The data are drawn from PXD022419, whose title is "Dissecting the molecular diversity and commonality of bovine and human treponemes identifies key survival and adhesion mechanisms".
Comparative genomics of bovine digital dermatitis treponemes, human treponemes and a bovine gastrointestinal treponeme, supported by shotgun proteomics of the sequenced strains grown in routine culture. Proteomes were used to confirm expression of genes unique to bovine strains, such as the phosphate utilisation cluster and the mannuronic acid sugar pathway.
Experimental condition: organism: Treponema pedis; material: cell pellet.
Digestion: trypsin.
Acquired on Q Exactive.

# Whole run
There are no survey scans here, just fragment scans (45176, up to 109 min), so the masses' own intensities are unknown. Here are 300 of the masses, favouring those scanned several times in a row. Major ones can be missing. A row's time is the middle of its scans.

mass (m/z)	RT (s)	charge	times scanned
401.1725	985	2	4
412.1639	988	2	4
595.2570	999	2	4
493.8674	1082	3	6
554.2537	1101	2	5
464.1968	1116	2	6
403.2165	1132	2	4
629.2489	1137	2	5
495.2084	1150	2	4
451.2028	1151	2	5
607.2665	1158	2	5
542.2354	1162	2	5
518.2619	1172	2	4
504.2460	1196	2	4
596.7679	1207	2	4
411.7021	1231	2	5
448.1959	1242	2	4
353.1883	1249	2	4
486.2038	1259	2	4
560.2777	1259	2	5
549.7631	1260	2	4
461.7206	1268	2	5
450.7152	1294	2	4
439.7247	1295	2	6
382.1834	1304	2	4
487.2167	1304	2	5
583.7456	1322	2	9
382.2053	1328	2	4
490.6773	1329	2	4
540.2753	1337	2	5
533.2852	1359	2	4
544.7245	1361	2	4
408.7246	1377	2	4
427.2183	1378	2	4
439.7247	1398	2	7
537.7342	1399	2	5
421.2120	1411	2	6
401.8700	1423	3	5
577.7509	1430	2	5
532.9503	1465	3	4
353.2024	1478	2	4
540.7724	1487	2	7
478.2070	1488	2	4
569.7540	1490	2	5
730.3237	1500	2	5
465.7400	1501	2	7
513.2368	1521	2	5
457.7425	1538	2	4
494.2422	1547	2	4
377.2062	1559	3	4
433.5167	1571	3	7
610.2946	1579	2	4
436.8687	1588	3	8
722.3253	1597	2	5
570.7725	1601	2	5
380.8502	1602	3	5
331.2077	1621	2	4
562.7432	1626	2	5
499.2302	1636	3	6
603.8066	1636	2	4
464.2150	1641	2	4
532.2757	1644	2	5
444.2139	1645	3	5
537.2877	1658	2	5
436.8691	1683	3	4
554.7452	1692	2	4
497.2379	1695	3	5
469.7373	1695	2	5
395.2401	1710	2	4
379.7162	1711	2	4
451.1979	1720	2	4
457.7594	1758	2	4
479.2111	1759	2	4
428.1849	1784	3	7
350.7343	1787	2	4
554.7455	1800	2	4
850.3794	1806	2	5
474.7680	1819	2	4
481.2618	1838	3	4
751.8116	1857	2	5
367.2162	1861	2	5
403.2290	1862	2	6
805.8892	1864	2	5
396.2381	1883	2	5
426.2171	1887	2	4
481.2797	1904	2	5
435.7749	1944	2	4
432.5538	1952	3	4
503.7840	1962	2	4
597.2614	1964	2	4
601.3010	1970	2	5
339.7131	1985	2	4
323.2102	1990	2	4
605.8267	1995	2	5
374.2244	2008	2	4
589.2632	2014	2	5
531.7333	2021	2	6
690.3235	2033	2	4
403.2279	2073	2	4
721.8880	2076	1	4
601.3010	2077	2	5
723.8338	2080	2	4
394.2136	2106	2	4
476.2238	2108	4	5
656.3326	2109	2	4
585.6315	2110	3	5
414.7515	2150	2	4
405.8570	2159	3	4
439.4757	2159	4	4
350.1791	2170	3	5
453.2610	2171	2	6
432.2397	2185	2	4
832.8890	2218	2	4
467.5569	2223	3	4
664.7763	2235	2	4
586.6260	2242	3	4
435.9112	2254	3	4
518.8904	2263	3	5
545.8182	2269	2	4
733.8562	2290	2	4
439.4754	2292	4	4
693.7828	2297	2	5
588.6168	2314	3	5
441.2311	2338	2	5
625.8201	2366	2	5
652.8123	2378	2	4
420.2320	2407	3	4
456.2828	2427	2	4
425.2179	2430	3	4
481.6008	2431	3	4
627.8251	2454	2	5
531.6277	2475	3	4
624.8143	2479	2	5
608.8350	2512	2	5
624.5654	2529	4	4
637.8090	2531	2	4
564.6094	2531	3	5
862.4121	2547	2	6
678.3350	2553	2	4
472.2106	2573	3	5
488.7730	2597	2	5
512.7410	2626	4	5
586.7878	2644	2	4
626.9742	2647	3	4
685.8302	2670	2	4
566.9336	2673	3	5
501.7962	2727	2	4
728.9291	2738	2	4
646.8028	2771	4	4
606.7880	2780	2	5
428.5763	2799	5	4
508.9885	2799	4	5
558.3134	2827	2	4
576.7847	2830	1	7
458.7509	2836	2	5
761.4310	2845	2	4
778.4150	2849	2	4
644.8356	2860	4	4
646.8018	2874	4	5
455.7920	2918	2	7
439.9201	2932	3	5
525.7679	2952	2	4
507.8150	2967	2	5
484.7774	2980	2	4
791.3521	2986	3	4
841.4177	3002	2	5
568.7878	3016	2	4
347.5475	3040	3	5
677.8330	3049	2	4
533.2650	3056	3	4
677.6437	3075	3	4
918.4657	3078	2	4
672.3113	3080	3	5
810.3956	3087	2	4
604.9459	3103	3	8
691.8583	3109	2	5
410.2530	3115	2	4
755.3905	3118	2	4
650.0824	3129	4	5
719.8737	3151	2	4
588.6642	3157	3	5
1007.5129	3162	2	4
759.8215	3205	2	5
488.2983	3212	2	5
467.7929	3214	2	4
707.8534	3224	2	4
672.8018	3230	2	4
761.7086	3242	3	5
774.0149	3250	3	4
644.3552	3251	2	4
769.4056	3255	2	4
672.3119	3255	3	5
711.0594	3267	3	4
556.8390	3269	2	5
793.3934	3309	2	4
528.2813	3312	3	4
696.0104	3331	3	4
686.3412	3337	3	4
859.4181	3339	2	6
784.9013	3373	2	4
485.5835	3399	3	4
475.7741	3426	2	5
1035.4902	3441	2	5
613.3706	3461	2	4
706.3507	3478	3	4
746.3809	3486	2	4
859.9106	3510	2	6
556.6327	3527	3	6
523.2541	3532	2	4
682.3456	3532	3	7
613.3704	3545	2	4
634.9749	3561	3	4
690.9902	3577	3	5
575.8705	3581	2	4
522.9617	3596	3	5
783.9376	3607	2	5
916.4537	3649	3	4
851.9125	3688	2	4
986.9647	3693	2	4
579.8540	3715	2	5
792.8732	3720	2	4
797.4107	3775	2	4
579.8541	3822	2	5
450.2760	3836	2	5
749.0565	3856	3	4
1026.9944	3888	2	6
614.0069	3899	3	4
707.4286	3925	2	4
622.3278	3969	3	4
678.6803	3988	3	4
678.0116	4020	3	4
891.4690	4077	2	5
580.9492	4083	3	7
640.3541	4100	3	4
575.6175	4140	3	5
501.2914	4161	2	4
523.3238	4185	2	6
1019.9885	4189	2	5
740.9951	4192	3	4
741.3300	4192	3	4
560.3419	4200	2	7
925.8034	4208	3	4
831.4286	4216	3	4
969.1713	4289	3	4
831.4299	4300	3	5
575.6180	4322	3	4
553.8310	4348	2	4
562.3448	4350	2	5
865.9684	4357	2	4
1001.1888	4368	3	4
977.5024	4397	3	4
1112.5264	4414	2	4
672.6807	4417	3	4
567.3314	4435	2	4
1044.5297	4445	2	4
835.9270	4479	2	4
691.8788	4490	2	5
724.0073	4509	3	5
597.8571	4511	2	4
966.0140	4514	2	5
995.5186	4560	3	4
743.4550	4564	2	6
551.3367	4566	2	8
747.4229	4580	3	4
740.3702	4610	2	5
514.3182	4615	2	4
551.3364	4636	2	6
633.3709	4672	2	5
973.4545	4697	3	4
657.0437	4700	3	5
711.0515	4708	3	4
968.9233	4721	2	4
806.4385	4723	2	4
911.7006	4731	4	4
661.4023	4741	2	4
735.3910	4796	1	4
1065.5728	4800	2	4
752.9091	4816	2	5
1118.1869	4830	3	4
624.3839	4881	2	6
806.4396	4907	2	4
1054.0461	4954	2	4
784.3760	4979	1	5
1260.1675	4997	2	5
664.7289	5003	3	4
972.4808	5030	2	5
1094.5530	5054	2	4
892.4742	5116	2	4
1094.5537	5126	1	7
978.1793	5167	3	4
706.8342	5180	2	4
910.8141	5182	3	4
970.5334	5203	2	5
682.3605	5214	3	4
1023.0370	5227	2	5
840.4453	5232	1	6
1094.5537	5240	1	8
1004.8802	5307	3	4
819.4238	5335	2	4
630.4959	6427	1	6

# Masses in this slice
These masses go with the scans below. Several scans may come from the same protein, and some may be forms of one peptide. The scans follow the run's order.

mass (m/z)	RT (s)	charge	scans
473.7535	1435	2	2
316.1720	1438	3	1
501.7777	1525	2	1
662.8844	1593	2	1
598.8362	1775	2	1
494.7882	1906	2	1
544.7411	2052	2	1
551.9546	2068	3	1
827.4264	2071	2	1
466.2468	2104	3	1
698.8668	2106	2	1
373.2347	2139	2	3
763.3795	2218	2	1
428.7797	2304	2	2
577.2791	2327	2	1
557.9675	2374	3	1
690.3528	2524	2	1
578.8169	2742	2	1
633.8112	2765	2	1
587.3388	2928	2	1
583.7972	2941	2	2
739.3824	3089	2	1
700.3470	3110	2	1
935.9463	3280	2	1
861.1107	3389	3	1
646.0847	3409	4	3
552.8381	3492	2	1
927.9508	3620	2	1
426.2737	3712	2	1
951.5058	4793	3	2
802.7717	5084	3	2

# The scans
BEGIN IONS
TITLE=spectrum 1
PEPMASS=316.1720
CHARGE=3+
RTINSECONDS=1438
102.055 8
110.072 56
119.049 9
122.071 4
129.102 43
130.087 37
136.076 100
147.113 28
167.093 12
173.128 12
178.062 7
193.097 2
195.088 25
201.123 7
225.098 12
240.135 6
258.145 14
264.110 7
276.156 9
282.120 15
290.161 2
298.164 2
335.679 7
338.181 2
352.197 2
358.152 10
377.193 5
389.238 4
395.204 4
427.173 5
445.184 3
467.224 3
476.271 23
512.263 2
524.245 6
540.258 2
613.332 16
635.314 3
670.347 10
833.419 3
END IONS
Ion assignments: 102.06 = imm(E), 110.07 = imm(H), 129.10 = y1-18, 130.09 = y1-17, 136.08 = imm(Y), 147.11 = y1, 167.09 = internal GH-28, 173.13 = internal SL-28, 195.09 = internal GH, 201.12 = internal SL, 225.10 = internal HS, 258.15 = y2-18, 264.11 = internal GHS-18, 276.16 = y2, 282.12 = internal GHS, 298.16 = y5-18^2, 335.68 = y6^2, 338.18 = internal HSL, 358.15 = internal YGH, 389.24 = y3, 395.20 = internal GHSL, 445.18 = internal YGHS, 467.22 = internal HSLE, 476.27 = y4, 540.26 = b5-18, 613.33 = y5, 670.35 = y6, 833.42 = y7
Sequence: IYGHSLEK (prob. 0.99)
Protein: Electron transfer flavoprotein-quinoneoxidoreductase ydiS (TPE_1241, S6A3N8, Treponema pedis)

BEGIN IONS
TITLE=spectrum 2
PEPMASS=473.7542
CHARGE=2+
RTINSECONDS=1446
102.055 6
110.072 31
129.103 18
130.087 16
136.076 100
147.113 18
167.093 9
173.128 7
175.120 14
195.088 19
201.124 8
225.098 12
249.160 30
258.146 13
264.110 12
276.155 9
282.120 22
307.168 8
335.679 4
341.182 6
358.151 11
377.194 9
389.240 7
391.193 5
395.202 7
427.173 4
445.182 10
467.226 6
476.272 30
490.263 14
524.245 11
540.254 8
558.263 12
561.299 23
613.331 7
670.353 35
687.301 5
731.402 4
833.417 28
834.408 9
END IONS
Same neutral mass as scan 1, at another charge and at about the same time. The peaks in common include that scan's y1, y2, y3, y4, y5, y6, y6^2 and y7.
Ion assignments: 102.06 = imm(E), 110.07 = imm(H), 129.10 = y1-18, 130.09 = y1-17, 136.08 = imm(Y), 147.11 = y1, 167.09 = internal GH-28, 173.13 = internal SL-28, 195.09 = internal GH, 201.12 = internal SL, 225.10 = internal HS, 249.16 = a2, 258.15 = y2-18, 264.11 = internal GHS-18, 276.16 = y2, 282.12 = internal GHS, 307.17 = y5^2, 335.68 = y6^2, 358.15 = internal YGH, 389.24 = y3, 395.20 = internal GHSL, 445.18 = internal YGHS, 467.23 = internal HSLE, 476.27 = y4, 540.25 = b5-18, 558.26 = b5, 613.33 = y5, 670.35 = y6, 833.42 = y7
Sequence: IYGHSLEK (prob. 0.99)
Protein: Electron transfer flavoprotein-quinoneoxidoreductase ydiS (TPE_1241, S6A3N8, Treponema pedis)

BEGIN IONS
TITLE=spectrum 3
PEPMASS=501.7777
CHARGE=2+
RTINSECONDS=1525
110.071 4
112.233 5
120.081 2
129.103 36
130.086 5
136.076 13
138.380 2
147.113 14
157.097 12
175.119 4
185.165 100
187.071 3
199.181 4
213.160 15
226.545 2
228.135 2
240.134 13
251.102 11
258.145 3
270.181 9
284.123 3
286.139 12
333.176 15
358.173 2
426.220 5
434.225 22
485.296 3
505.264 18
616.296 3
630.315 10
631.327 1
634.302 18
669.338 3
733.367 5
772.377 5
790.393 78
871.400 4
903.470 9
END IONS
Ion assignments: 129.10 = y1-18, 130.09 = y1-17, 147.11 = y1, 157.10 = internal GV, 185.17 = a2, 187.07 = internal GE, 213.16 = b2, 258.15 = y2-18, 270.18 = b3, 286.14 = internal GVE, 333.18 = y3, 434.23 = y4, 505.26 = y5, 616.30 = y6-18, 634.30 = y6, 733.37 = y7, 772.38 = y8-18, 790.39 = y8, 903.47 = y9
Sequence: VIGVEATGEK (prob. 0.99)
Protein: Electron transfer flavoprotein-quinoneoxidoreductase ydiS (TPE_1241, S6A3N8, Treponema pedis)

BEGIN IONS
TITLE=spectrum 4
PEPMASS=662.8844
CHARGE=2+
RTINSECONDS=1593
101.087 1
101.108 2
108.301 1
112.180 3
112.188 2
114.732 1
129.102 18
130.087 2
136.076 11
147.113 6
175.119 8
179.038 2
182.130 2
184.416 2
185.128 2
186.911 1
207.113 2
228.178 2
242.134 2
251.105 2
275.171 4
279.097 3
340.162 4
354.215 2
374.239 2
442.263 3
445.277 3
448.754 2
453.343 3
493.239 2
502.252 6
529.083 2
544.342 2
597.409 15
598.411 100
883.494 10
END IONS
Ion assignments: 101.11 = a1, 129.10 = y1-18, 130.09 = y1-17, 147.11 = y1, 182.13 = b2-18, 275.17 = y3, 374.24 = y4, 442.26 = b4, 445.28 = y5, 544.34 = y6, 883.49 = y9
Sequence: KALEPNQVAVGAK (prob. 0.99)
Protein: Electron transfer flavoprotein-quinoneoxidoreductase ydiS (TPE_1241, S6A3N8, Treponema pedis)

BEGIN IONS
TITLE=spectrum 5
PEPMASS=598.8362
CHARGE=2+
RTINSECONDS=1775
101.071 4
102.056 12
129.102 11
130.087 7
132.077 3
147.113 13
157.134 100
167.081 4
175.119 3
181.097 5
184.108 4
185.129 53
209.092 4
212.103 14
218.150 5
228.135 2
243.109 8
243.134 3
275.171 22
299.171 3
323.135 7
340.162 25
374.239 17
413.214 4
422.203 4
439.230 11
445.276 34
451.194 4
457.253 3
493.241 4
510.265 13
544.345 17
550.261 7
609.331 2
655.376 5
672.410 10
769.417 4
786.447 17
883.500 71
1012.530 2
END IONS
Compared with scan 4, the neutral mass is about 128.10 Da lighter. The peaks in common include that scan's y1, y3, y4, y5, y6 and y9.
Ion assignments: 101.07 = imm(Q), 102.06 = imm(E), 129.10 = y1-18, 130.09 = y1-17, 147.11 = y1, 157.13 = a2, 184.11 = internal PN-28, 185.13 = b2, 212.10 = internal PN, 218.15 = y2, 228.14 = internal QV, 243.11 = internal NQ, 243.13 = internal LE, 275.17 = y3, 299.17 = internal QVA, 340.16 = internal PNQ, 374.24 = y4, 413.21 = internal NQVA, 439.23 = internal PNQV, 445.28 = y5, 510.27 = internal PNQVA, 544.35 = y6, 655.38 = y7-17, 672.41 = y7, 769.42 = y8-17, 786.45 = y8, 883.50 = y9
Sequence: ALEPNQVAVGAK (prob. 0.99)
Protein: Electron transfer flavoprotein-quinoneoxidoreductase ydiS (TPE_1241, S6A3N8, Treponema pedis)

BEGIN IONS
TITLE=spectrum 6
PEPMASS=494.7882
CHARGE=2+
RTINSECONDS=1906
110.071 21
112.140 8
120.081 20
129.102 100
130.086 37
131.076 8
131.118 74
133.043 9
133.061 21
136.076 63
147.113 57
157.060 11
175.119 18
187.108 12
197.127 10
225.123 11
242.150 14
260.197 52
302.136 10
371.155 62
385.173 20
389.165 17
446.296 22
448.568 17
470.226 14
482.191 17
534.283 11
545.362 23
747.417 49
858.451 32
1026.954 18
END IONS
Ion assignments: 129.10 = y1-18, 130.09 = y1-17, 147.11 = y1, 225.12 = b2-17, 242.15 = b2, 260.20 = y2, 302.14 = internal SDV, 389.17 = internal SDVS, 446.30 = y4, 545.36 = y5, 747.42 = y7, 858.45 = y8-17
Sequence: LQSDVSVLK (prob. 0.95)
Protein: Uncharacterized protein (TPE_1919, S6A0W0, Treponema pedis)

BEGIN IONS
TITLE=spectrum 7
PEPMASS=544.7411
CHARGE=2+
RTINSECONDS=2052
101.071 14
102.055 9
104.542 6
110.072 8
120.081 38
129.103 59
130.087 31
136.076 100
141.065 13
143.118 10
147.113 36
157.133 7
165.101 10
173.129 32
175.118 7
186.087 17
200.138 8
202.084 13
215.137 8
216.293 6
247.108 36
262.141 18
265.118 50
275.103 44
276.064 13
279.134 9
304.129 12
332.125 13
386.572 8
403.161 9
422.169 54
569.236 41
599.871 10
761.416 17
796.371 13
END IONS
Ion assignments: 102.06 = a1, 120.08 = imm(F), 129.10 = y1-18, 130.09 = y1-17, 136.08 = imm(Y), 147.11 = y1, 262.14 = y2, 265.12 = a2, 275.10 = b2-18, 276.06 = internal C(cam)D, 332.13 = b3-18, 403.16 = b4-18, 422.17 = y3, 569.24 = y4, 796.37 = y7
Sequence: EYGAVFC(cam)DK (prob. 0.95)
Protein: diguanylate cyclase (TPE_0509, S5ZSE2, Treponema pedis)

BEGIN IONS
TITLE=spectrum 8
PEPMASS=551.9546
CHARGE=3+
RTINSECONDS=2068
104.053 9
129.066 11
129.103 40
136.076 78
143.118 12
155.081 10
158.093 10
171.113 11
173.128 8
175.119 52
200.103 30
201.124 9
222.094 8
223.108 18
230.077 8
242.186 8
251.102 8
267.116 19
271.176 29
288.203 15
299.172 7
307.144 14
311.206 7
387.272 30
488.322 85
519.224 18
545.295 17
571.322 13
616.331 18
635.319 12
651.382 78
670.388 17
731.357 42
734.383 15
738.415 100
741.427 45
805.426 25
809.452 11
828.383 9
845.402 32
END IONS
Ion assignments: 136.08 = imm(Y), 158.09 = y1-17, 173.13 = internal LS-28, 175.12 = y1, 201.12 = internal LS, 223.11 = internal SY-28, 230.08 = internal DN, 242.19 = b2, 251.10 = internal SY, 271.18 = y2-17, 288.20 = y2, 311.21 = b3-18, 387.27 = y3, 488.32 = y4, 545.30 = b5, 616.33 = b6, 651.38 = y5, 731.36 = b7, 738.42 = y6, 809.45 = y7, 845.40 = b8
Sequence: KLSSEADNASYTVLR (prob. 0.99)
Protein: Electron transfer flavoprotein-quinoneoxidoreductase ydiS (TPE_1241, S6A3N8, Treponema pedis)
Another precursor seems to contribute: AGAVAVM(ox)ALER (2+), giving 129.07 = b2, 200.10 = b3, 299.17 = b4, 635.32 = y5, 734.38 = y6, 805.43 = y7

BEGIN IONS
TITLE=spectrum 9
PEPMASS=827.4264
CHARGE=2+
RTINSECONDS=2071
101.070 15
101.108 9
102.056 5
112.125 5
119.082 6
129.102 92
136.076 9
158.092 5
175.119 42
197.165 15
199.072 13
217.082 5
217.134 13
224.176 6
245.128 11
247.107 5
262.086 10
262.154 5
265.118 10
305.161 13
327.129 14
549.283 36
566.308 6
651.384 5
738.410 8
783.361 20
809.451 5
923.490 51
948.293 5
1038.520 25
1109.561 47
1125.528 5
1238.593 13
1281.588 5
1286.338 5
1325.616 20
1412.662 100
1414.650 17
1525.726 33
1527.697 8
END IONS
The same neutral mass as scan 8, in a different charge state and at about the same time. Shared peaks include scan 8's y1, y5, y6 and y7.
Ion assignments: 101.11 = a1, 102.06 = imm(E), 136.08 = imm(Y), 158.09 = y1-17, 175.12 = y1, 199.07 = internal SE-18, 217.08 = internal SE, 224.18 = b2-18, 247.11 = internal YT-18, 265.12 = internal YT, 651.38 = y5, 738.41 = y6, 809.45 = y7, 923.49 = y8, 1038.52 = y9, 1109.56 = y10, 1238.59 = y11, 1325.62 = y12, 1412.66 = y13, 1525.73 = y14
Sequence: KLSSEADNASYTVLR (prob. 0.99)
Protein: Electron transfer flavoprotein-quinoneoxidoreductase ydiS (TPE_1241, S6A3N8, Treponema pedis)

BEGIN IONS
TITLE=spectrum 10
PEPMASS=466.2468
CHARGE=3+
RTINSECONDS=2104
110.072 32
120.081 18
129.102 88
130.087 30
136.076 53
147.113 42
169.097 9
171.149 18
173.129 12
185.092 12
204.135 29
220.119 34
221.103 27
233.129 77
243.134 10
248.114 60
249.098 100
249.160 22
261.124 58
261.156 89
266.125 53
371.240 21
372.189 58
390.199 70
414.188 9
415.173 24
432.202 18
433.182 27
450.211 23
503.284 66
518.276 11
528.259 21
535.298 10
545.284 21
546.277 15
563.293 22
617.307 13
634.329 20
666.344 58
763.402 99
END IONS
Ion assignments: 110.07 = imm(H), 129.10 = y1-18, 130.09 = y1-17, 136.08 = imm(Y), 147.11 = y1, 169.10 = internal AP, 185.09 = internal PS, 204.14 = y2, 233.13 = internal PY-28, 243.13 = internal IE, 248.11 = b2-18, 249.10 = b2-17, 261.12 = internal PY, 261.16 = y3, 266.13 = b2, 372.19 = y4-18, 390.20 = y4, 432.20 = b4-18, 433.18 = b4-17, 450.21 = b4, 503.28 = y5, 535.30 = a5, 545.28 = b5-18, 546.28 = b5-17, 563.29 = b5, 617.31 = b6-17, 634.33 = b6, 666.34 = y6, 763.40 = y7
Sequence: QHPSIAPYIEGGK (prob. 0.99)
Protein: Electron transfer flavoprotein-quinoneoxidoreductase ydiS (TPE_1241, S6A3N8, Treponema pedis)

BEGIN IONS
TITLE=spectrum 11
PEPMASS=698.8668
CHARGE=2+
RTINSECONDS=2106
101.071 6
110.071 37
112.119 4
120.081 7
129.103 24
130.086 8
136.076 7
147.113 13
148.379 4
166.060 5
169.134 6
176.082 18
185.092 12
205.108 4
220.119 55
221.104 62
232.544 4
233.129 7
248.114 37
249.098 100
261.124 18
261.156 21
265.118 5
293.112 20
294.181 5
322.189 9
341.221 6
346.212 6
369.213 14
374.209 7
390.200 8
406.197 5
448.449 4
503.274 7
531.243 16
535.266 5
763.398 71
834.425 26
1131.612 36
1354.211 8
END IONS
The same neutral mass as scan 10, at another charge and at about the same time. Shared peaks include scan 10's y1, y3, y4, y5 and y7.
Ion assignments: 101.07 = a1, 110.07 = imm(H), 129.10 = y1-18, 130.09 = y1-17, 136.08 = imm(Y), 147.11 = y1, 185.09 = internal PS, 233.13 = internal PY-28, 248.11 = b2-18, 249.10 = b2-17, 261.12 = internal PY, 261.16 = y3, 369.21 = internal PSIA, 374.21 = internal PYI, 390.20 = y4, 406.20 = internal YIE, 503.27 = y5, 763.40 = y7, 834.43 = y8, 1131.61 = y11
Sequence: QHPSIAPYIEGGK (prob. 0.99)
Protein: Electron transfer flavoprotein-quinoneoxidoreductase ydiS (TPE_1241, S6A3N8, Treponema pedis)

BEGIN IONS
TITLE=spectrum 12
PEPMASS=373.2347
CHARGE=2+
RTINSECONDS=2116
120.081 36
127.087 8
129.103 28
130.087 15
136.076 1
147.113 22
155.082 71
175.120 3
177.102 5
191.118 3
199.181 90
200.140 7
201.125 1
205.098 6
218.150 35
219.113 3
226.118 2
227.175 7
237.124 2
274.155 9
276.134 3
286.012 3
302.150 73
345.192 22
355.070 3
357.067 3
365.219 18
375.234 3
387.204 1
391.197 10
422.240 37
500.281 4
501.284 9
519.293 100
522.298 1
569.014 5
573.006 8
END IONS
Ion assignments: 120.08 = imm(F), 127.09 = internal PG-28, 129.10 = y1-18, 130.09 = y1-17, 147.11 = y1, 155.08 = internal PG, 177.10 = internal GF-28, 191.12 = internal FA-28, 199.18 = a2, 200.14 = y2-18, 201.13 = y2-17, 205.10 = internal GF, 218.15 = y2, 219.11 = internal FA, 227.18 = b2, 276.13 = internal GFA, 302.15 = internal PGF, 365.22 = y3, 422.24 = y4, 519.29 = y5
Sequence: IIPGFAK (prob. 0.90)
Protein: Electron transfer flavoprotein-quinoneoxidoreductase ydiS (TPE_1241, S6A3N8, Treponema pedis)

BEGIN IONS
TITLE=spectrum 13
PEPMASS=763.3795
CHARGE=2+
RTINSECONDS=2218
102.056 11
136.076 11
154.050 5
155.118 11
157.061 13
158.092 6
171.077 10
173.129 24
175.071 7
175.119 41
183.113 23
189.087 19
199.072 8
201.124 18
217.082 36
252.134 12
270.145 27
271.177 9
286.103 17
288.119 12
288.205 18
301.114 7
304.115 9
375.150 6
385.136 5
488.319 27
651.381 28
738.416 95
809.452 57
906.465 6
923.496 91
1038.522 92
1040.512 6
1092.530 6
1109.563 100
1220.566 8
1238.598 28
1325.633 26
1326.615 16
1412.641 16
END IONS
Against scan 9, the neutral mass is about 128.09 Da lighter. Recurring here: scan 9's y5, y6, y7, y8, y9, y10, y11 and y12.
Ion assignments: 102.06 = imm(E), 136.08 = imm(Y), 157.06 = internal SS-18, 158.09 = y1-17, 173.13 = a2, 175.07 = internal SS, 175.12 = y1, 183.11 = b2-18, 189.09 = internal SE-28, 199.07 = internal SE-18, 201.12 = b2, 217.08 = internal SE, 270.15 = b3-18, 271.18 = y2-17, 286.10 = internal SSE-18, 288.12 = internal SEA, 288.21 = y2, 301.11 = internal ADN, 304.12 = internal SSE, 375.15 = internal SSEA, 488.32 = y4, 651.38 = y5, 738.42 = y6, 809.45 = y7, 906.47 = y8-17, 923.50 = y8, 1038.52 = y9, 1092.53 = y10-17, 1109.56 = y10, 1238.60 = y11, 1325.63 = y12
Sequence: LSSEADNASYTVLR (prob. 0.99)
Protein: Electron transfer flavoprotein-quinoneoxidoreductase ydiS (TPE_1241, S6A3N8, Treponema pedis)

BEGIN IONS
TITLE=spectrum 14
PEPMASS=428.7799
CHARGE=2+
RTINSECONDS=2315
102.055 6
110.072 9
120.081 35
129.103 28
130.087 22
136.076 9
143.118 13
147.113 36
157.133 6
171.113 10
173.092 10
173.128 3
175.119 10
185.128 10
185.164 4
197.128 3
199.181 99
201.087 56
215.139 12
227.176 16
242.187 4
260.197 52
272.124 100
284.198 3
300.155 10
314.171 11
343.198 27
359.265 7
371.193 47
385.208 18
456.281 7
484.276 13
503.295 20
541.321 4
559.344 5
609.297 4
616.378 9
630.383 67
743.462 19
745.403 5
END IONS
Ion assignments: 102.06 = imm(E), 129.10 = y1-18, 130.09 = y1-17, 147.11 = y1, 199.18 = a2, 227.18 = b2, 242.19 = y2-18, 260.20 = y2, 272.12 = internal AEA, 284.20 = internal AVI, 300.16 = internal EAV, 314.17 = internal LAE, 359.27 = y3, 371.19 = internal AEAV, 385.21 = internal LAEA, 559.34 = y5, 630.38 = y6, 743.46 = y7
Sequence: LLAEAVIK (prob. 0.95)
Protein: Uncharacterized protein (TPE_1919, S6A0W0, Treponema pedis)

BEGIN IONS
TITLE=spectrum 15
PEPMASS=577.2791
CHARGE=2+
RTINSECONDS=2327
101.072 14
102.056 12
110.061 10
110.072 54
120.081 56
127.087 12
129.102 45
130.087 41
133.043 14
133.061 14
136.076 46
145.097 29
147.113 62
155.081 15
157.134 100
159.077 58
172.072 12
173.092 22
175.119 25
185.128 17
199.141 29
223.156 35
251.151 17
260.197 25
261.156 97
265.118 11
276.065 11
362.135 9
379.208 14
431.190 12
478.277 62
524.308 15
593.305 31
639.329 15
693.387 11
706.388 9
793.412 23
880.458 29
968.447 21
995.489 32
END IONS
Ion assignments: 120.08 = imm(F), 159.08 = b2, 175.12 = y1, 379.21 = y3, 478.28 = y4, 593.31 = y5, 706.39 = y6, 880.46 = y8, 995.49 = y9
Sequence: SADSSLDVGFR (prob. 0.99)
Protein: Electron transfer flavoprotein-quinoneoxidoreductase ydiS (TPE_1241, S6A3N8, Treponema pedis)

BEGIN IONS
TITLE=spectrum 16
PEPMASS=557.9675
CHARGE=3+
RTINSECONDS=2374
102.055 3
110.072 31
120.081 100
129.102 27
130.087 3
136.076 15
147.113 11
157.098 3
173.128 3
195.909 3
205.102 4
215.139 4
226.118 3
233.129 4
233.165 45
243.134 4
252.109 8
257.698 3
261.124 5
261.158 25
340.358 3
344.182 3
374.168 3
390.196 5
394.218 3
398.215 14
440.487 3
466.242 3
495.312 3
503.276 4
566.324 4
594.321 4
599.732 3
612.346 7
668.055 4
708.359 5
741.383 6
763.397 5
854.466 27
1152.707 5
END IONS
Relative to scan 11, this peptide measures about 275.16 Da heavier. Recurring here: that scan's y1, y3, y4, y5 and y7.
Ion assignments: 102.06 = imm(E), 110.07 = imm(H), 120.08 = imm(F), 129.10 = y1-18, 130.09 = y1-17, 136.08 = imm(Y), 147.11 = y1, 215.14 = internal IE-28, 233.13 = internal PY-28, 243.13 = internal IE, 261.12 = internal PY, 261.16 = y3, 390.20 = y4, 394.22 = internal KQH, 466.24 = y13^3, 503.28 = y5, 708.36 = b6-17, 763.40 = y7
Sequence: FKQHPSIAPYIEGGK (prob. 0.90)
Protein: Electron transfer flavoprotein-quinoneoxidoreductase ydiS (TPE_1241, S6A3N8, Treponema pedis)
Another precursor seems to contribute: FILETLHNK (2+), giving 398.22 = y3, 612.35 = y5, 741.38 = y6, 854.47 = y7

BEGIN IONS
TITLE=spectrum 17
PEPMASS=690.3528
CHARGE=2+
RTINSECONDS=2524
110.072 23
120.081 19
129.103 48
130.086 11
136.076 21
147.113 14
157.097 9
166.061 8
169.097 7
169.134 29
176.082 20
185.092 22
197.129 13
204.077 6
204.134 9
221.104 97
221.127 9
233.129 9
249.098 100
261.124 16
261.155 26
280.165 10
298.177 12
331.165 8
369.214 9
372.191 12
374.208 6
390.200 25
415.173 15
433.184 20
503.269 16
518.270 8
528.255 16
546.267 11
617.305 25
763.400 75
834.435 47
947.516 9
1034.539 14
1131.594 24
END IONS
Against scan 10, the neutral mass is about 17.03 Da lighter. Shared peaks include scan 10's y1, y2, y3, y4 and y7. Moved by the same mass: that scan's b2 to 249.10, b4 to 433.18, b5 to 546.27, b6 to 617.31.
Ion assignments: 110.07 = imm(H), 129.10 = y1-18, 130.09 = y1-17, 136.08 = imm(Y), 147.11 = y1, 157.10 = internal PS-28, 169.10 = internal AP, 185.09 = internal PS, 204.13 = y2, 221.10 = a2, 233.13 = internal PY-28, 249.10 = b2, 261.12 = internal PY, 261.16 = y3, 280.17 = internal PSI-18, 298.18 = internal PSI, 369.21 = internal PSIA, 372.19 = y4-18, 374.21 = internal PYI, 390.20 = y4, 415.17 = b4-18, 433.18 = b4, 518.27 = a5, 528.26 = b5-18, 546.27 = b5, 617.31 = b6, 763.40 = y7, 834.44 = y8, 947.52 = y9, 1131.59 = y11
Sequence: (pyro)-QHPSIAPYIEGGK (prob. 0.99)
Protein: Electron transfer flavoprotein-quinoneoxidoreductase ydiS (TPE_1241, S6A3N8, Treponema pedis)

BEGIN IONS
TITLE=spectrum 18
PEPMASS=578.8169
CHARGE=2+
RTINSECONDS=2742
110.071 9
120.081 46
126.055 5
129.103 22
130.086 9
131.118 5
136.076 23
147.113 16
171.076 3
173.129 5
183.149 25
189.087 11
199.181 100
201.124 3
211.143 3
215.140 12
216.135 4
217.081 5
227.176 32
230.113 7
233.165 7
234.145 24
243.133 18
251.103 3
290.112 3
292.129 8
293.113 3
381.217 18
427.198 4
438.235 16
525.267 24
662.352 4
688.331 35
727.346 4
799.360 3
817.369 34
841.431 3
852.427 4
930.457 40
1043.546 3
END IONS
Ion assignments: 120.08 = imm(F), 129.10 = y1-18, 130.09 = y1-17, 136.08 = imm(Y), 147.11 = y1, 199.18 = a2, 215.14 = internal IE-28, 216.14 = y2-18, 227.18 = b2, 234.15 = y2, 243.13 = internal IE, 251.10 = internal YS, 292.13 = internal SGF, 293.11 = internal EY, 381.22 = y3, 438.24 = y4, 525.27 = y5, 688.33 = y6, 799.36 = y7-18, 817.37 = y7, 930.46 = y8, 1043.55 = y9
Sequence: IIIEYSGFSK (prob. 0.99)
Protein: Uncharacterized protein (TPE_1919, S6A0W0, Treponema pedis)

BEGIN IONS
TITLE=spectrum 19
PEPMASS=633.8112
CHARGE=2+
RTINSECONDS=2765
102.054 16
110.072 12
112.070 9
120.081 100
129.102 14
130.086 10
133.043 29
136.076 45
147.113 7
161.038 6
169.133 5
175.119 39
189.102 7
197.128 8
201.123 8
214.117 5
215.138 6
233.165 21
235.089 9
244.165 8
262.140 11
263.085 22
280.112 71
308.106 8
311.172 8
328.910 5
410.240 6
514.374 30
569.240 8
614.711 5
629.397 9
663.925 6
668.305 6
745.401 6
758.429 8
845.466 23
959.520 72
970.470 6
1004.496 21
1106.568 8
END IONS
Ion assignments: 102.05 = imm(E), 120.08 = imm(F), 133.04 = a1, 175.12 = y1, 280.11 = a2, 308.11 = b2, 514.37 = y4, 629.40 = y5, 758.43 = y6, 845.47 = y7, 959.52 = y8, 1106.57 = y9
Sequence: C(cam)FNSEDILIR (prob. 0.99)
Protein: diguanylate cyclase (TPE_0509, S5ZSE2, Treponema pedis)

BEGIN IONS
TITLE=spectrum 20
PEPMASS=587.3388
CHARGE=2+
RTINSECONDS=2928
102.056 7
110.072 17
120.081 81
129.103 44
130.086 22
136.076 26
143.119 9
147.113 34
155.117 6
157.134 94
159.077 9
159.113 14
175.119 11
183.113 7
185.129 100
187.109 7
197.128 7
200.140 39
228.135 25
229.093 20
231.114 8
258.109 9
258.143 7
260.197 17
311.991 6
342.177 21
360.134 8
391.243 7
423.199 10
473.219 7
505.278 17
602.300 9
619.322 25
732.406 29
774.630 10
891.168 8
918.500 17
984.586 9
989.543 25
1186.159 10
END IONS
Ion assignments: 129.10 = y1-18, 130.09 = y1-17, 147.11 = y1, 157.13 = a2, 159.08 = internal AS, 159.11 = internal SV-28, 185.13 = b2, 187.11 = internal SV, 200.14 = internal LN-28, 228.14 = internal LN, 229.09 = internal NN, 258.14 = internal ASV, 260.20 = y2, 342.18 = internal LNN, 360.13 = internal NNM, 473.22 = internal LNNM, 505.28 = y4, 602.30 = y5-17, 619.32 = y5, 732.41 = y6, 918.50 = y8, 989.54 = y9
Sequence: IAASVLNNMLK (prob. 0.99)
Protein: diguanylate cyclase (TPE_0509, S5ZSE2, Treponema pedis)

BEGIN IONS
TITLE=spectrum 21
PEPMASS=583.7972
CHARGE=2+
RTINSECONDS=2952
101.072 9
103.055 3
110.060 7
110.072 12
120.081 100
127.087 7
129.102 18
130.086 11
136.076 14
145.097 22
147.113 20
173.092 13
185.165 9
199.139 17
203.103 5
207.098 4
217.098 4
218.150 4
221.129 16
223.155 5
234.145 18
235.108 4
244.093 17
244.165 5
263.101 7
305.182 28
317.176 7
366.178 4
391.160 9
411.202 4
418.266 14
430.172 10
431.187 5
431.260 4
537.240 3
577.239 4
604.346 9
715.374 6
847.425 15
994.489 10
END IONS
Ion assignments: 101.07 = imm(Q), 120.08 = imm(F), 129.10 = y1-18, 130.09 = y1-17, 145.10 = a2, 147.11 = y1, 173.09 = b2, 234.15 = y2, 235.11 = internal FD-28, 244.09 = internal DQ, 263.10 = internal FD, 305.18 = y3, 391.16 = internal FDQ, 418.27 = y4, 430.17 = internal DQW, 577.24 = internal FDQW, 604.35 = y5, 715.37 = y6-17, 847.43 = y7
Sequence: ATFDQWLASK (prob. 0.99)
Protein: Electron transfer flavoprotein-quinoneoxidoreductase ydiS (TPE_1241, S6A3N8, Treponema pedis)

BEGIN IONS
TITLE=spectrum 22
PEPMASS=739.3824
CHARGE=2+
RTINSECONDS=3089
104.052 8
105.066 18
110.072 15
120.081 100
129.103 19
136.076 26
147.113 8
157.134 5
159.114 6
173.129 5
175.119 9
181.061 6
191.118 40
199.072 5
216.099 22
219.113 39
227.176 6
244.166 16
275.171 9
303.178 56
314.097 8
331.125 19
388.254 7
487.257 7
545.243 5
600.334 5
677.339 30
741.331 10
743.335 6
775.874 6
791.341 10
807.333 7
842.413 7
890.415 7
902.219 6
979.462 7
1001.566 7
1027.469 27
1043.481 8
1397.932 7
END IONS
Ion assignments: 120.08 = imm(F), 129.10 = y1-18, 147.11 = y1, 199.07 = b2-17, 216.10 = b2, 244.17 = y2, 314.10 = b3-17, 331.13 = b3, 487.26 = y4, 600.33 = y5
Sequence: SQDFSSLIIDQPK (prob. 0.90)
Protein: diguanylate cyclase (TPE_0509, S5ZSE2, Treponema pedis)

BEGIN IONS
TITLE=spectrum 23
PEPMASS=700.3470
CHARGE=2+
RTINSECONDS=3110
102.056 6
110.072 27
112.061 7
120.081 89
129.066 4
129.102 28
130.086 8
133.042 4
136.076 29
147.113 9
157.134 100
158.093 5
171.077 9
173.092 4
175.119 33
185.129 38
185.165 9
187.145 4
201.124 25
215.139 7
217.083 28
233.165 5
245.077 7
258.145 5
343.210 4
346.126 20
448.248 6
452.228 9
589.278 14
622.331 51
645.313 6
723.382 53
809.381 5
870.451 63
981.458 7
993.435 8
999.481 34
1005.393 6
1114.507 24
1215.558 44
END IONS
Ion assignments: 102.06 = imm(E), 120.08 = imm(F), 136.08 = imm(Y), 157.13 = a2, 158.09 = y1-17, 175.12 = y1, 185.13 = b2, 187.15 = internal IT-28, 215.14 = internal IT, 217.08 = internal TD, 245.08 = internal DE, 346.13 = internal TDE, 452.23 = y3, 622.33 = y5, 723.38 = y6, 870.45 = y7, 999.48 = y8, 1114.51 = y9, 1215.56 = y10
Sequence: AITDEFTGLYNR (prob. 0.99)
Protein: diguanylate cyclase (TPE_0509, S5ZSE2, Treponema pedis)

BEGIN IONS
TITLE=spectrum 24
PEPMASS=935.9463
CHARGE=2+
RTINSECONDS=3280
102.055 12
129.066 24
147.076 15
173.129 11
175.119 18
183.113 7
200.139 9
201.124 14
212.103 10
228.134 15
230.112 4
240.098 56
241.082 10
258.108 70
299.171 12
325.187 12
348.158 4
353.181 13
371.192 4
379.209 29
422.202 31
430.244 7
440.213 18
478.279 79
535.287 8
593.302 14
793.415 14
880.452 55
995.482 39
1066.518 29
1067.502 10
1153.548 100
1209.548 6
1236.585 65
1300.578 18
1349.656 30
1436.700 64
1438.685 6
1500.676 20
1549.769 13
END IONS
Compared with scan 15, this peptide measures about 717.33 Da heavier. The peaks in common include that scan's y1, y3, y4, y5, y8 and y9.
Ion assignments: 102.06 = a1, 173.13 = internal IS-28, 175.12 = y1, 183.11 = internal IS-18, 201.12 = internal IS, 230.11 = a2, 240.10 = b2-18, 241.08 = b2-17, 258.11 = b2, 348.16 = internal SLM(ox), 353.18 = b3-18, 371.19 = b3, 379.21 = y3, 440.21 = b4-18, 478.28 = y4, 593.30 = y5, 793.42 = y7, 880.45 = y8, 995.48 = y9, 1066.52 = y10, 1153.55 = y11, 1236.59 = y12-64, 1300.58 = y12, 1436.70 = y14-64
Sequence: EQISLM(ox)SADSSLDVGFR (prob. 0.99)
Protein: Electron transfer flavoprotein-quinoneoxidoreductase ydiS (TPE_1241, S6A3N8, Treponema pedis)

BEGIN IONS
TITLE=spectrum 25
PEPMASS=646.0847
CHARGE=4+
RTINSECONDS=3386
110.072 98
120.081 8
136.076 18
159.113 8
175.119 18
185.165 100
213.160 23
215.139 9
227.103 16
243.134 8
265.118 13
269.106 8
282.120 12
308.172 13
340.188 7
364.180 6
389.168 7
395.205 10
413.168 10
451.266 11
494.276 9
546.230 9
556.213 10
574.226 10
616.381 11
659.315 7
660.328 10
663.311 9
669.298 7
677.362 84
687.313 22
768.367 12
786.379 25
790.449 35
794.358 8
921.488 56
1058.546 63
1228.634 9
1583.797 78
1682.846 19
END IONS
Ion assignments: 110.07 = imm(H), 136.08 = imm(Y), 175.12 = y1, 185.17 = a2, 213.16 = b2, 215.14 = internal IE-28, 227.10 = internal PE, 243.13 = internal IE, 269.11 = internal HM, 282.12 = internal SGH, 308.17 = internal GHL, 340.19 = internal IPE, 395.21 = internal SGHL, 413.17 = internal PEEG, 451.27 = y3, 663.31 = internal PEEGIH, 677.36 = y5, 768.37 = b7-18, 786.38 = b7, 790.45 = y6, 921.49 = y7, 1058.55 = y8, 1583.80 = y13, 1682.85 = y14
Sequence: VIEYSGHLVPEEGIHMIPELYR (prob. 0.99)
Protein: Electron transfer flavoprotein-quinoneoxidoreductase ydiS (TPE_1241, S6A3N8, Treponema pedis)

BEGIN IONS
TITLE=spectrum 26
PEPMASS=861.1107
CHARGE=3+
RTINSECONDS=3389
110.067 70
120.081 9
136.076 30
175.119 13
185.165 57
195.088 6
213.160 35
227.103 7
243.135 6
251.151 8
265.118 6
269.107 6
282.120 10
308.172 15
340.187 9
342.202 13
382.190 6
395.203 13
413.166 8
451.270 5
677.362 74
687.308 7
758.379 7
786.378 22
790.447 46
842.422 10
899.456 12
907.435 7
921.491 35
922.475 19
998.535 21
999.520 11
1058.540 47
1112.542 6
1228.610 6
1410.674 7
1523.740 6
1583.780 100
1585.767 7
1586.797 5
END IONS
Same neutral mass as scan 25, at another charge and at about the same time. Recurring here: scan 25's b7, y1, y3, y5, y6, y7, y8 and y13.
Ion assignments: 136.08 = imm(Y), 175.12 = y1, 185.17 = a2, 195.09 = internal GH, 213.16 = b2, 227.10 = internal PE, 243.14 = internal IE, 251.15 = internal HL, 269.11 = internal HM, 282.12 = internal SGH, 308.17 = internal GHL, 340.19 = internal IPE, 342.20 = b3, 382.19 = internal IHM, 395.20 = internal SGHL, 413.17 = internal PEEG, 451.27 = y3, 677.36 = y5, 758.38 = a7, 786.38 = b7, 790.45 = y6, 899.46 = b8, 921.49 = y7, 998.54 = b9, 1058.54 = y8, 1410.67 = b13, 1583.78 = y13
Sequence: VIEYSGHLVPEEGIHMIPELYR (prob. 0.99)
Protein: Electron transfer flavoprotein-quinoneoxidoreductase ydiS (TPE_1241, S6A3N8, Treponema pedis)

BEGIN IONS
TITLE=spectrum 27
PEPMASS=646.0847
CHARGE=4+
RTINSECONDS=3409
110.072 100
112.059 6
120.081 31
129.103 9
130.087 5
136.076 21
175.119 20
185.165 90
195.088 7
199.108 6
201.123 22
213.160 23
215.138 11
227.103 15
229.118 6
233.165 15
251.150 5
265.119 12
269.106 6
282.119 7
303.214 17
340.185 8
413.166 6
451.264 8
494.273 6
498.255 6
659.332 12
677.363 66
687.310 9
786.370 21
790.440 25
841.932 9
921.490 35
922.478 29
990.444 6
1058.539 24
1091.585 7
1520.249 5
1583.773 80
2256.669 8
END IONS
Same precursor as scan 25 and at about the same time. The peaks in common include that scan's b7, y1, y3, y5, y6, y7, y8 and y13.
Ion assignments: 110.07 = imm(H), 136.08 = imm(Y), 175.12 = y1, 185.17 = a2, 195.09 = internal GH, 199.11 = internal PE-28, 213.16 = b2, 227.10 = internal PE, 251.15 = internal HL, 269.11 = internal HM, 282.12 = internal SGH, 340.19 = internal IPE, 413.17 = internal PEEG, 451.26 = y3, 677.36 = y5, 786.37 = b7, 790.44 = y6, 841.93 = y14^2, 921.49 = y7, 1058.54 = y8, 1583.77 = y13
Sequence: VIEYSGHLVPEEGIHMIPELYR (prob. 0.90)
Protein: Electron transfer flavoprotein-quinoneoxidoreductase ydiS (TPE_1241, S6A3N8, Treponema pedis)

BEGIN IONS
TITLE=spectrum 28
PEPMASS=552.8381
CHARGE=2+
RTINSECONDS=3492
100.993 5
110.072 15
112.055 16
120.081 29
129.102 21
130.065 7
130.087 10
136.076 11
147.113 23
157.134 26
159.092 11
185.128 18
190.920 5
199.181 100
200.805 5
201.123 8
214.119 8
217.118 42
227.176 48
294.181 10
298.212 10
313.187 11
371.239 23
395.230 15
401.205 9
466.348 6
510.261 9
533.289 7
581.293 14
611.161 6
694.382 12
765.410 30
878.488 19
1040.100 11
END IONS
Ion assignments: 120.08 = imm(F), 129.10 = y1-18, 130.09 = y1-17, 147.11 = y1, 157.13 = internal LA-28, 185.13 = internal LA, 199.18 = a2, 227.18 = b2, 294.18 = y2, 298.21 = internal LLA, 395.23 = y3, 401.21 = internal IADT, 510.26 = y4, 581.29 = y5, 694.38 = y6, 765.41 = y7, 878.49 = y8
Sequence: ILLAIADTFK (prob. 0.99)
Protein: diguanylate cyclase (TPE_0509, S5ZSE2, Treponema pedis)

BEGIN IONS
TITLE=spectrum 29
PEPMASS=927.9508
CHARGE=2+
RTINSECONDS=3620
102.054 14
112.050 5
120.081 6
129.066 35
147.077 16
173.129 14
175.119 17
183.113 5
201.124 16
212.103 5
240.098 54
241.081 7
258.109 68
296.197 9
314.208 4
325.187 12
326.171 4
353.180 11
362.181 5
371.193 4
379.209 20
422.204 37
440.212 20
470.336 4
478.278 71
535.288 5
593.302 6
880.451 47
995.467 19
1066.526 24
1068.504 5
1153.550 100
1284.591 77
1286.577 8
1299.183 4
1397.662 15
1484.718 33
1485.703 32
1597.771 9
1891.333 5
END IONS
Compared with scan 24, this peptide measures about 15.99 Da lighter. Shared peaks include that scan's y1, y3, y4, y5, y8, y9, y10 and y11. Moved by the same mass: that scan's y12 to 1284.59.
Ion assignments: 102.05 = a1, 120.08 = imm(F), 173.13 = internal IS-28, 175.12 = y1, 183.11 = internal IS-18, 201.12 = internal IS, 240.10 = b2-18, 241.08 = b2-17, 258.11 = b2, 296.20 = internal ISL-18, 314.21 = internal ISL, 353.18 = b3-18, 362.18 = y3-17, 371.19 = b3, 379.21 = y3, 440.21 = b4-18, 478.28 = y4, 593.30 = y5, 880.45 = y8, 995.47 = y9, 1066.53 = y10, 1153.55 = y11, 1284.59 = y12, 1397.66 = y13, 1484.72 = y14, 1597.77 = y15
Sequence: EQISLMSADSSLDVGFR (prob. 0.99)
Protein: Electron transfer flavoprotein-quinoneoxidoreductase ydiS (TPE_1241, S6A3N8, Treponema pedis)

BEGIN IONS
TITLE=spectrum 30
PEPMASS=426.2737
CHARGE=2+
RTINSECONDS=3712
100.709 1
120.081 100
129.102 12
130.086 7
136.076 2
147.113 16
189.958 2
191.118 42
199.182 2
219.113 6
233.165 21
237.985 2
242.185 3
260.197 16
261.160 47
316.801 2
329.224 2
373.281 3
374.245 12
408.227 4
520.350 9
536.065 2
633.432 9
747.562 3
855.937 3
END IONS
Ion assignments: 120.08 = imm(F), 129.10 = y1-18, 130.09 = y1-17, 147.11 = y1, 191.12 = a2, 219.11 = b2, 233.17 = internal FL-28, 242.19 = y2-18, 260.20 = y2, 261.16 = internal FL, 373.28 = y3, 374.25 = internal LFL, 408.23 = internal FLF, 520.35 = y4, 633.43 = y5
Sequence: AFLFLLK (prob. 0.99)
Protein: Uncharacterized protein (TPE_1919, S6A0W0, Treponema pedis)

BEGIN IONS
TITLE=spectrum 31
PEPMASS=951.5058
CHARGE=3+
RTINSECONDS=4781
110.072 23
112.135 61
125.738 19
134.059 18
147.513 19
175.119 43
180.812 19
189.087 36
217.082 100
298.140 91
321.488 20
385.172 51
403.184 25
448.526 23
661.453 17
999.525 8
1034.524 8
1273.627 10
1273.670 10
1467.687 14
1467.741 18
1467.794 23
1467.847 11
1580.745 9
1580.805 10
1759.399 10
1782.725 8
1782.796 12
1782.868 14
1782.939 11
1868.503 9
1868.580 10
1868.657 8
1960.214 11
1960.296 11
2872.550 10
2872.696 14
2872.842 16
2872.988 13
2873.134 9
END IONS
Ion assignments: 110.07 = imm(H), 175.12 = y1, 189.09 = a2, 217.08 = b2, 298.14 = b3-18, 385.17 = b4-18, 403.18 = b4, 1034.52 = y19^2, 1273.67 = y11, 1467.74 = y13, 1782.87 = y16
Sequence: DTVSIGIVATLSDIGHSDLSINQLLDR (prob. 0.90)
Protein: Electron transfer flavoprotein-quinoneoxidoreductase ydiS (TPE_1241, S6A3N8, Treponema pedis)

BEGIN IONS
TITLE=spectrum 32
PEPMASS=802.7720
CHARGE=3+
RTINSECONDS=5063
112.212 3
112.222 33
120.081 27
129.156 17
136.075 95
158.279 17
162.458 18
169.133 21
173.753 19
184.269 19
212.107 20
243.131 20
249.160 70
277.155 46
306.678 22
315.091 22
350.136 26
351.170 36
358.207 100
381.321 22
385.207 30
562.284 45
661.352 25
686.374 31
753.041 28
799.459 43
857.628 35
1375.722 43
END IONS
Ion assignments: 136.08 = imm(Y), 249.16 = a2, 277.16 = b2, 350.14 = internal YAD, 351.17 = y3, 385.21 = internal ADVV, 562.28 = b5, 661.35 = b6
Sequence: LYADVVILADGVNSLLAQSIGM(ox)K (prob. 0.60)
Protein: Electron transfer flavoprotein-quinoneoxidoreductase ydiS (TPE_1241, S6A3N8, Treponema pedis), if the peptide is right

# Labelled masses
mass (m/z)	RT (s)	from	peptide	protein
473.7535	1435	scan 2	IYGHSLEK	Electron transfer flavoprotein-quinoneoxidoreductase ydiS (S6A3N8)
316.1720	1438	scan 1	IYGHSLEK	Electron transfer flavoprotein-quinoneoxidoreductase ydiS (S6A3N8)
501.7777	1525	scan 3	VIGVEATGEK	Electron transfer flavoprotein-quinoneoxidoreductase ydiS (S6A3N8)
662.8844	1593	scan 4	KALEPNQVAVGAK	Electron transfer flavoprotein-quinoneoxidoreductase ydiS (S6A3N8)
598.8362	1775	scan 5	ALEPNQVAVGAK	Electron transfer flavoprotein-quinoneoxidoreductase ydiS (S6A3N8)
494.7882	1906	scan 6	LQSDVSVLK	Uncharacterized protein (S6A0W0)
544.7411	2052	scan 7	EYGAVFC(cam)DK	diguanylate cyclase (S5ZSE2)
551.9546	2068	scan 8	KLSSEADNASYTVLR	Electron transfer flavoprotein-quinoneoxidoreductase ydiS (S6A3N8)
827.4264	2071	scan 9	KLSSEADNASYTVLR	Electron transfer flavoprotein-quinoneoxidoreductase ydiS (S6A3N8)
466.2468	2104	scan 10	QHPSIAPYIEGGK	Electron transfer flavoprotein-quinoneoxidoreductase ydiS (S6A3N8)
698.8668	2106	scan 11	QHPSIAPYIEGGK	Electron transfer flavoprotein-quinoneoxidoreductase ydiS (S6A3N8)
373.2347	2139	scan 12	IIPGFAK	Electron transfer flavoprotein-quinoneoxidoreductase ydiS (S6A3N8)
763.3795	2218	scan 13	LSSEADNASYTVLR	Electron transfer flavoprotein-quinoneoxidoreductase ydiS (S6A3N8)
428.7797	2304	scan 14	LLAEAVIK	Uncharacterized protein (S6A0W0)
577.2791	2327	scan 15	SADSSLDVGFR	Electron transfer flavoprotein-quinoneoxidoreductase ydiS (S6A3N8)
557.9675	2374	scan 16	FKQHPSIAPYIEGGK	Electron transfer flavoprotein-quinoneoxidoreductase ydiS (S6A3N8)
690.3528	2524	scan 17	(pyro)-QHPSIAPYIEGGK	Electron transfer flavoprotein-quinoneoxidoreductase ydiS (S6A3N8)
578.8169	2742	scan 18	IIIEYSGFSK	Uncharacterized protein (S6A0W0)
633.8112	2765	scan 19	C(cam)FNSEDILIR	diguanylate cyclase (S5ZSE2)
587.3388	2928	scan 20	IAASVLNNMLK	diguanylate cyclase (S5ZSE2)
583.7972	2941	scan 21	ATFDQWLASK	Electron transfer flavoprotein-quinoneoxidoreductase ydiS (S6A3N8)
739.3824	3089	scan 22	SQDFSSLIIDQPK	diguanylate cyclase (S5ZSE2)
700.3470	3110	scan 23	AITDEFTGLYNR	diguanylate cyclase (S5ZSE2)
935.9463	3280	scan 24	EQISLM(ox)SADSSLDVGFR	Electron transfer flavoprotein-quinoneoxidoreductase ydiS (S6A3N8)
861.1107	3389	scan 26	VIEYSGHLVPEEGIHMIPELYR	Electron transfer flavoprotein-quinoneoxidoreductase ydiS (S6A3N8)
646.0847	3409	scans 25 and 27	VIEYSGHLVPEEGIHMIPELYR	Electron transfer flavoprotein-quinoneoxidoreductase ydiS (S6A3N8)
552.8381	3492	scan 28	ILLAIADTFK	diguanylate cyclase (S5ZSE2)
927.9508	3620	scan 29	EQISLMSADSSLDVGFR	Electron transfer flavoprotein-quinoneoxidoreductase ydiS (S6A3N8)
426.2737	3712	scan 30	AFLFLLK	Uncharacterized protein (S6A0W0)
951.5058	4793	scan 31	DTVSIGIVATLSDIGHSDLSINQLLDR	Electron transfer flavoprotein-quinoneoxidoreductase ydiS (S6A3N8)
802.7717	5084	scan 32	LYADVVILADGVNSLLAQSIGM(ox)K (uncertain)	Electron transfer flavoprotein-quinoneoxidoreductase ydiS (S6A3N8), if the peptide is right

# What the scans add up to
- Scans 1, 2, 3, 4, 5, 8, 9, 10, 11, 12, 13, 15, 16, 17, 21, 24, 25, 26, 27, 29 and 31: 14 peptides of Electron transfer flavoprotein-quinoneoxidoreductase ydiS (TPE_1241, S6A3N8, Treponema pedis). These scans cover residues 50-64, 75-91, 94-118, 142-151, 175-187 and 232-295 of its 431 residues. Scan 32 may belong here too.
- Scans 6, 14, 18 and 30: 4 peptides of Uncharacterized protein (TPE_1919, S6A0W0, Treponema pedis). These scans cover residues 5-12, 126-132, 209-217 and 279-288 of its 303 residues.
- Scans 7, 19, 20, 22, 23 and 28: 6 peptides of diguanylate cyclase (TPE_0509, S5ZSE2, Treponema pedis). These scans cover residues 112-135, 162-173, 210-228 and 230-239 of its 327 residues.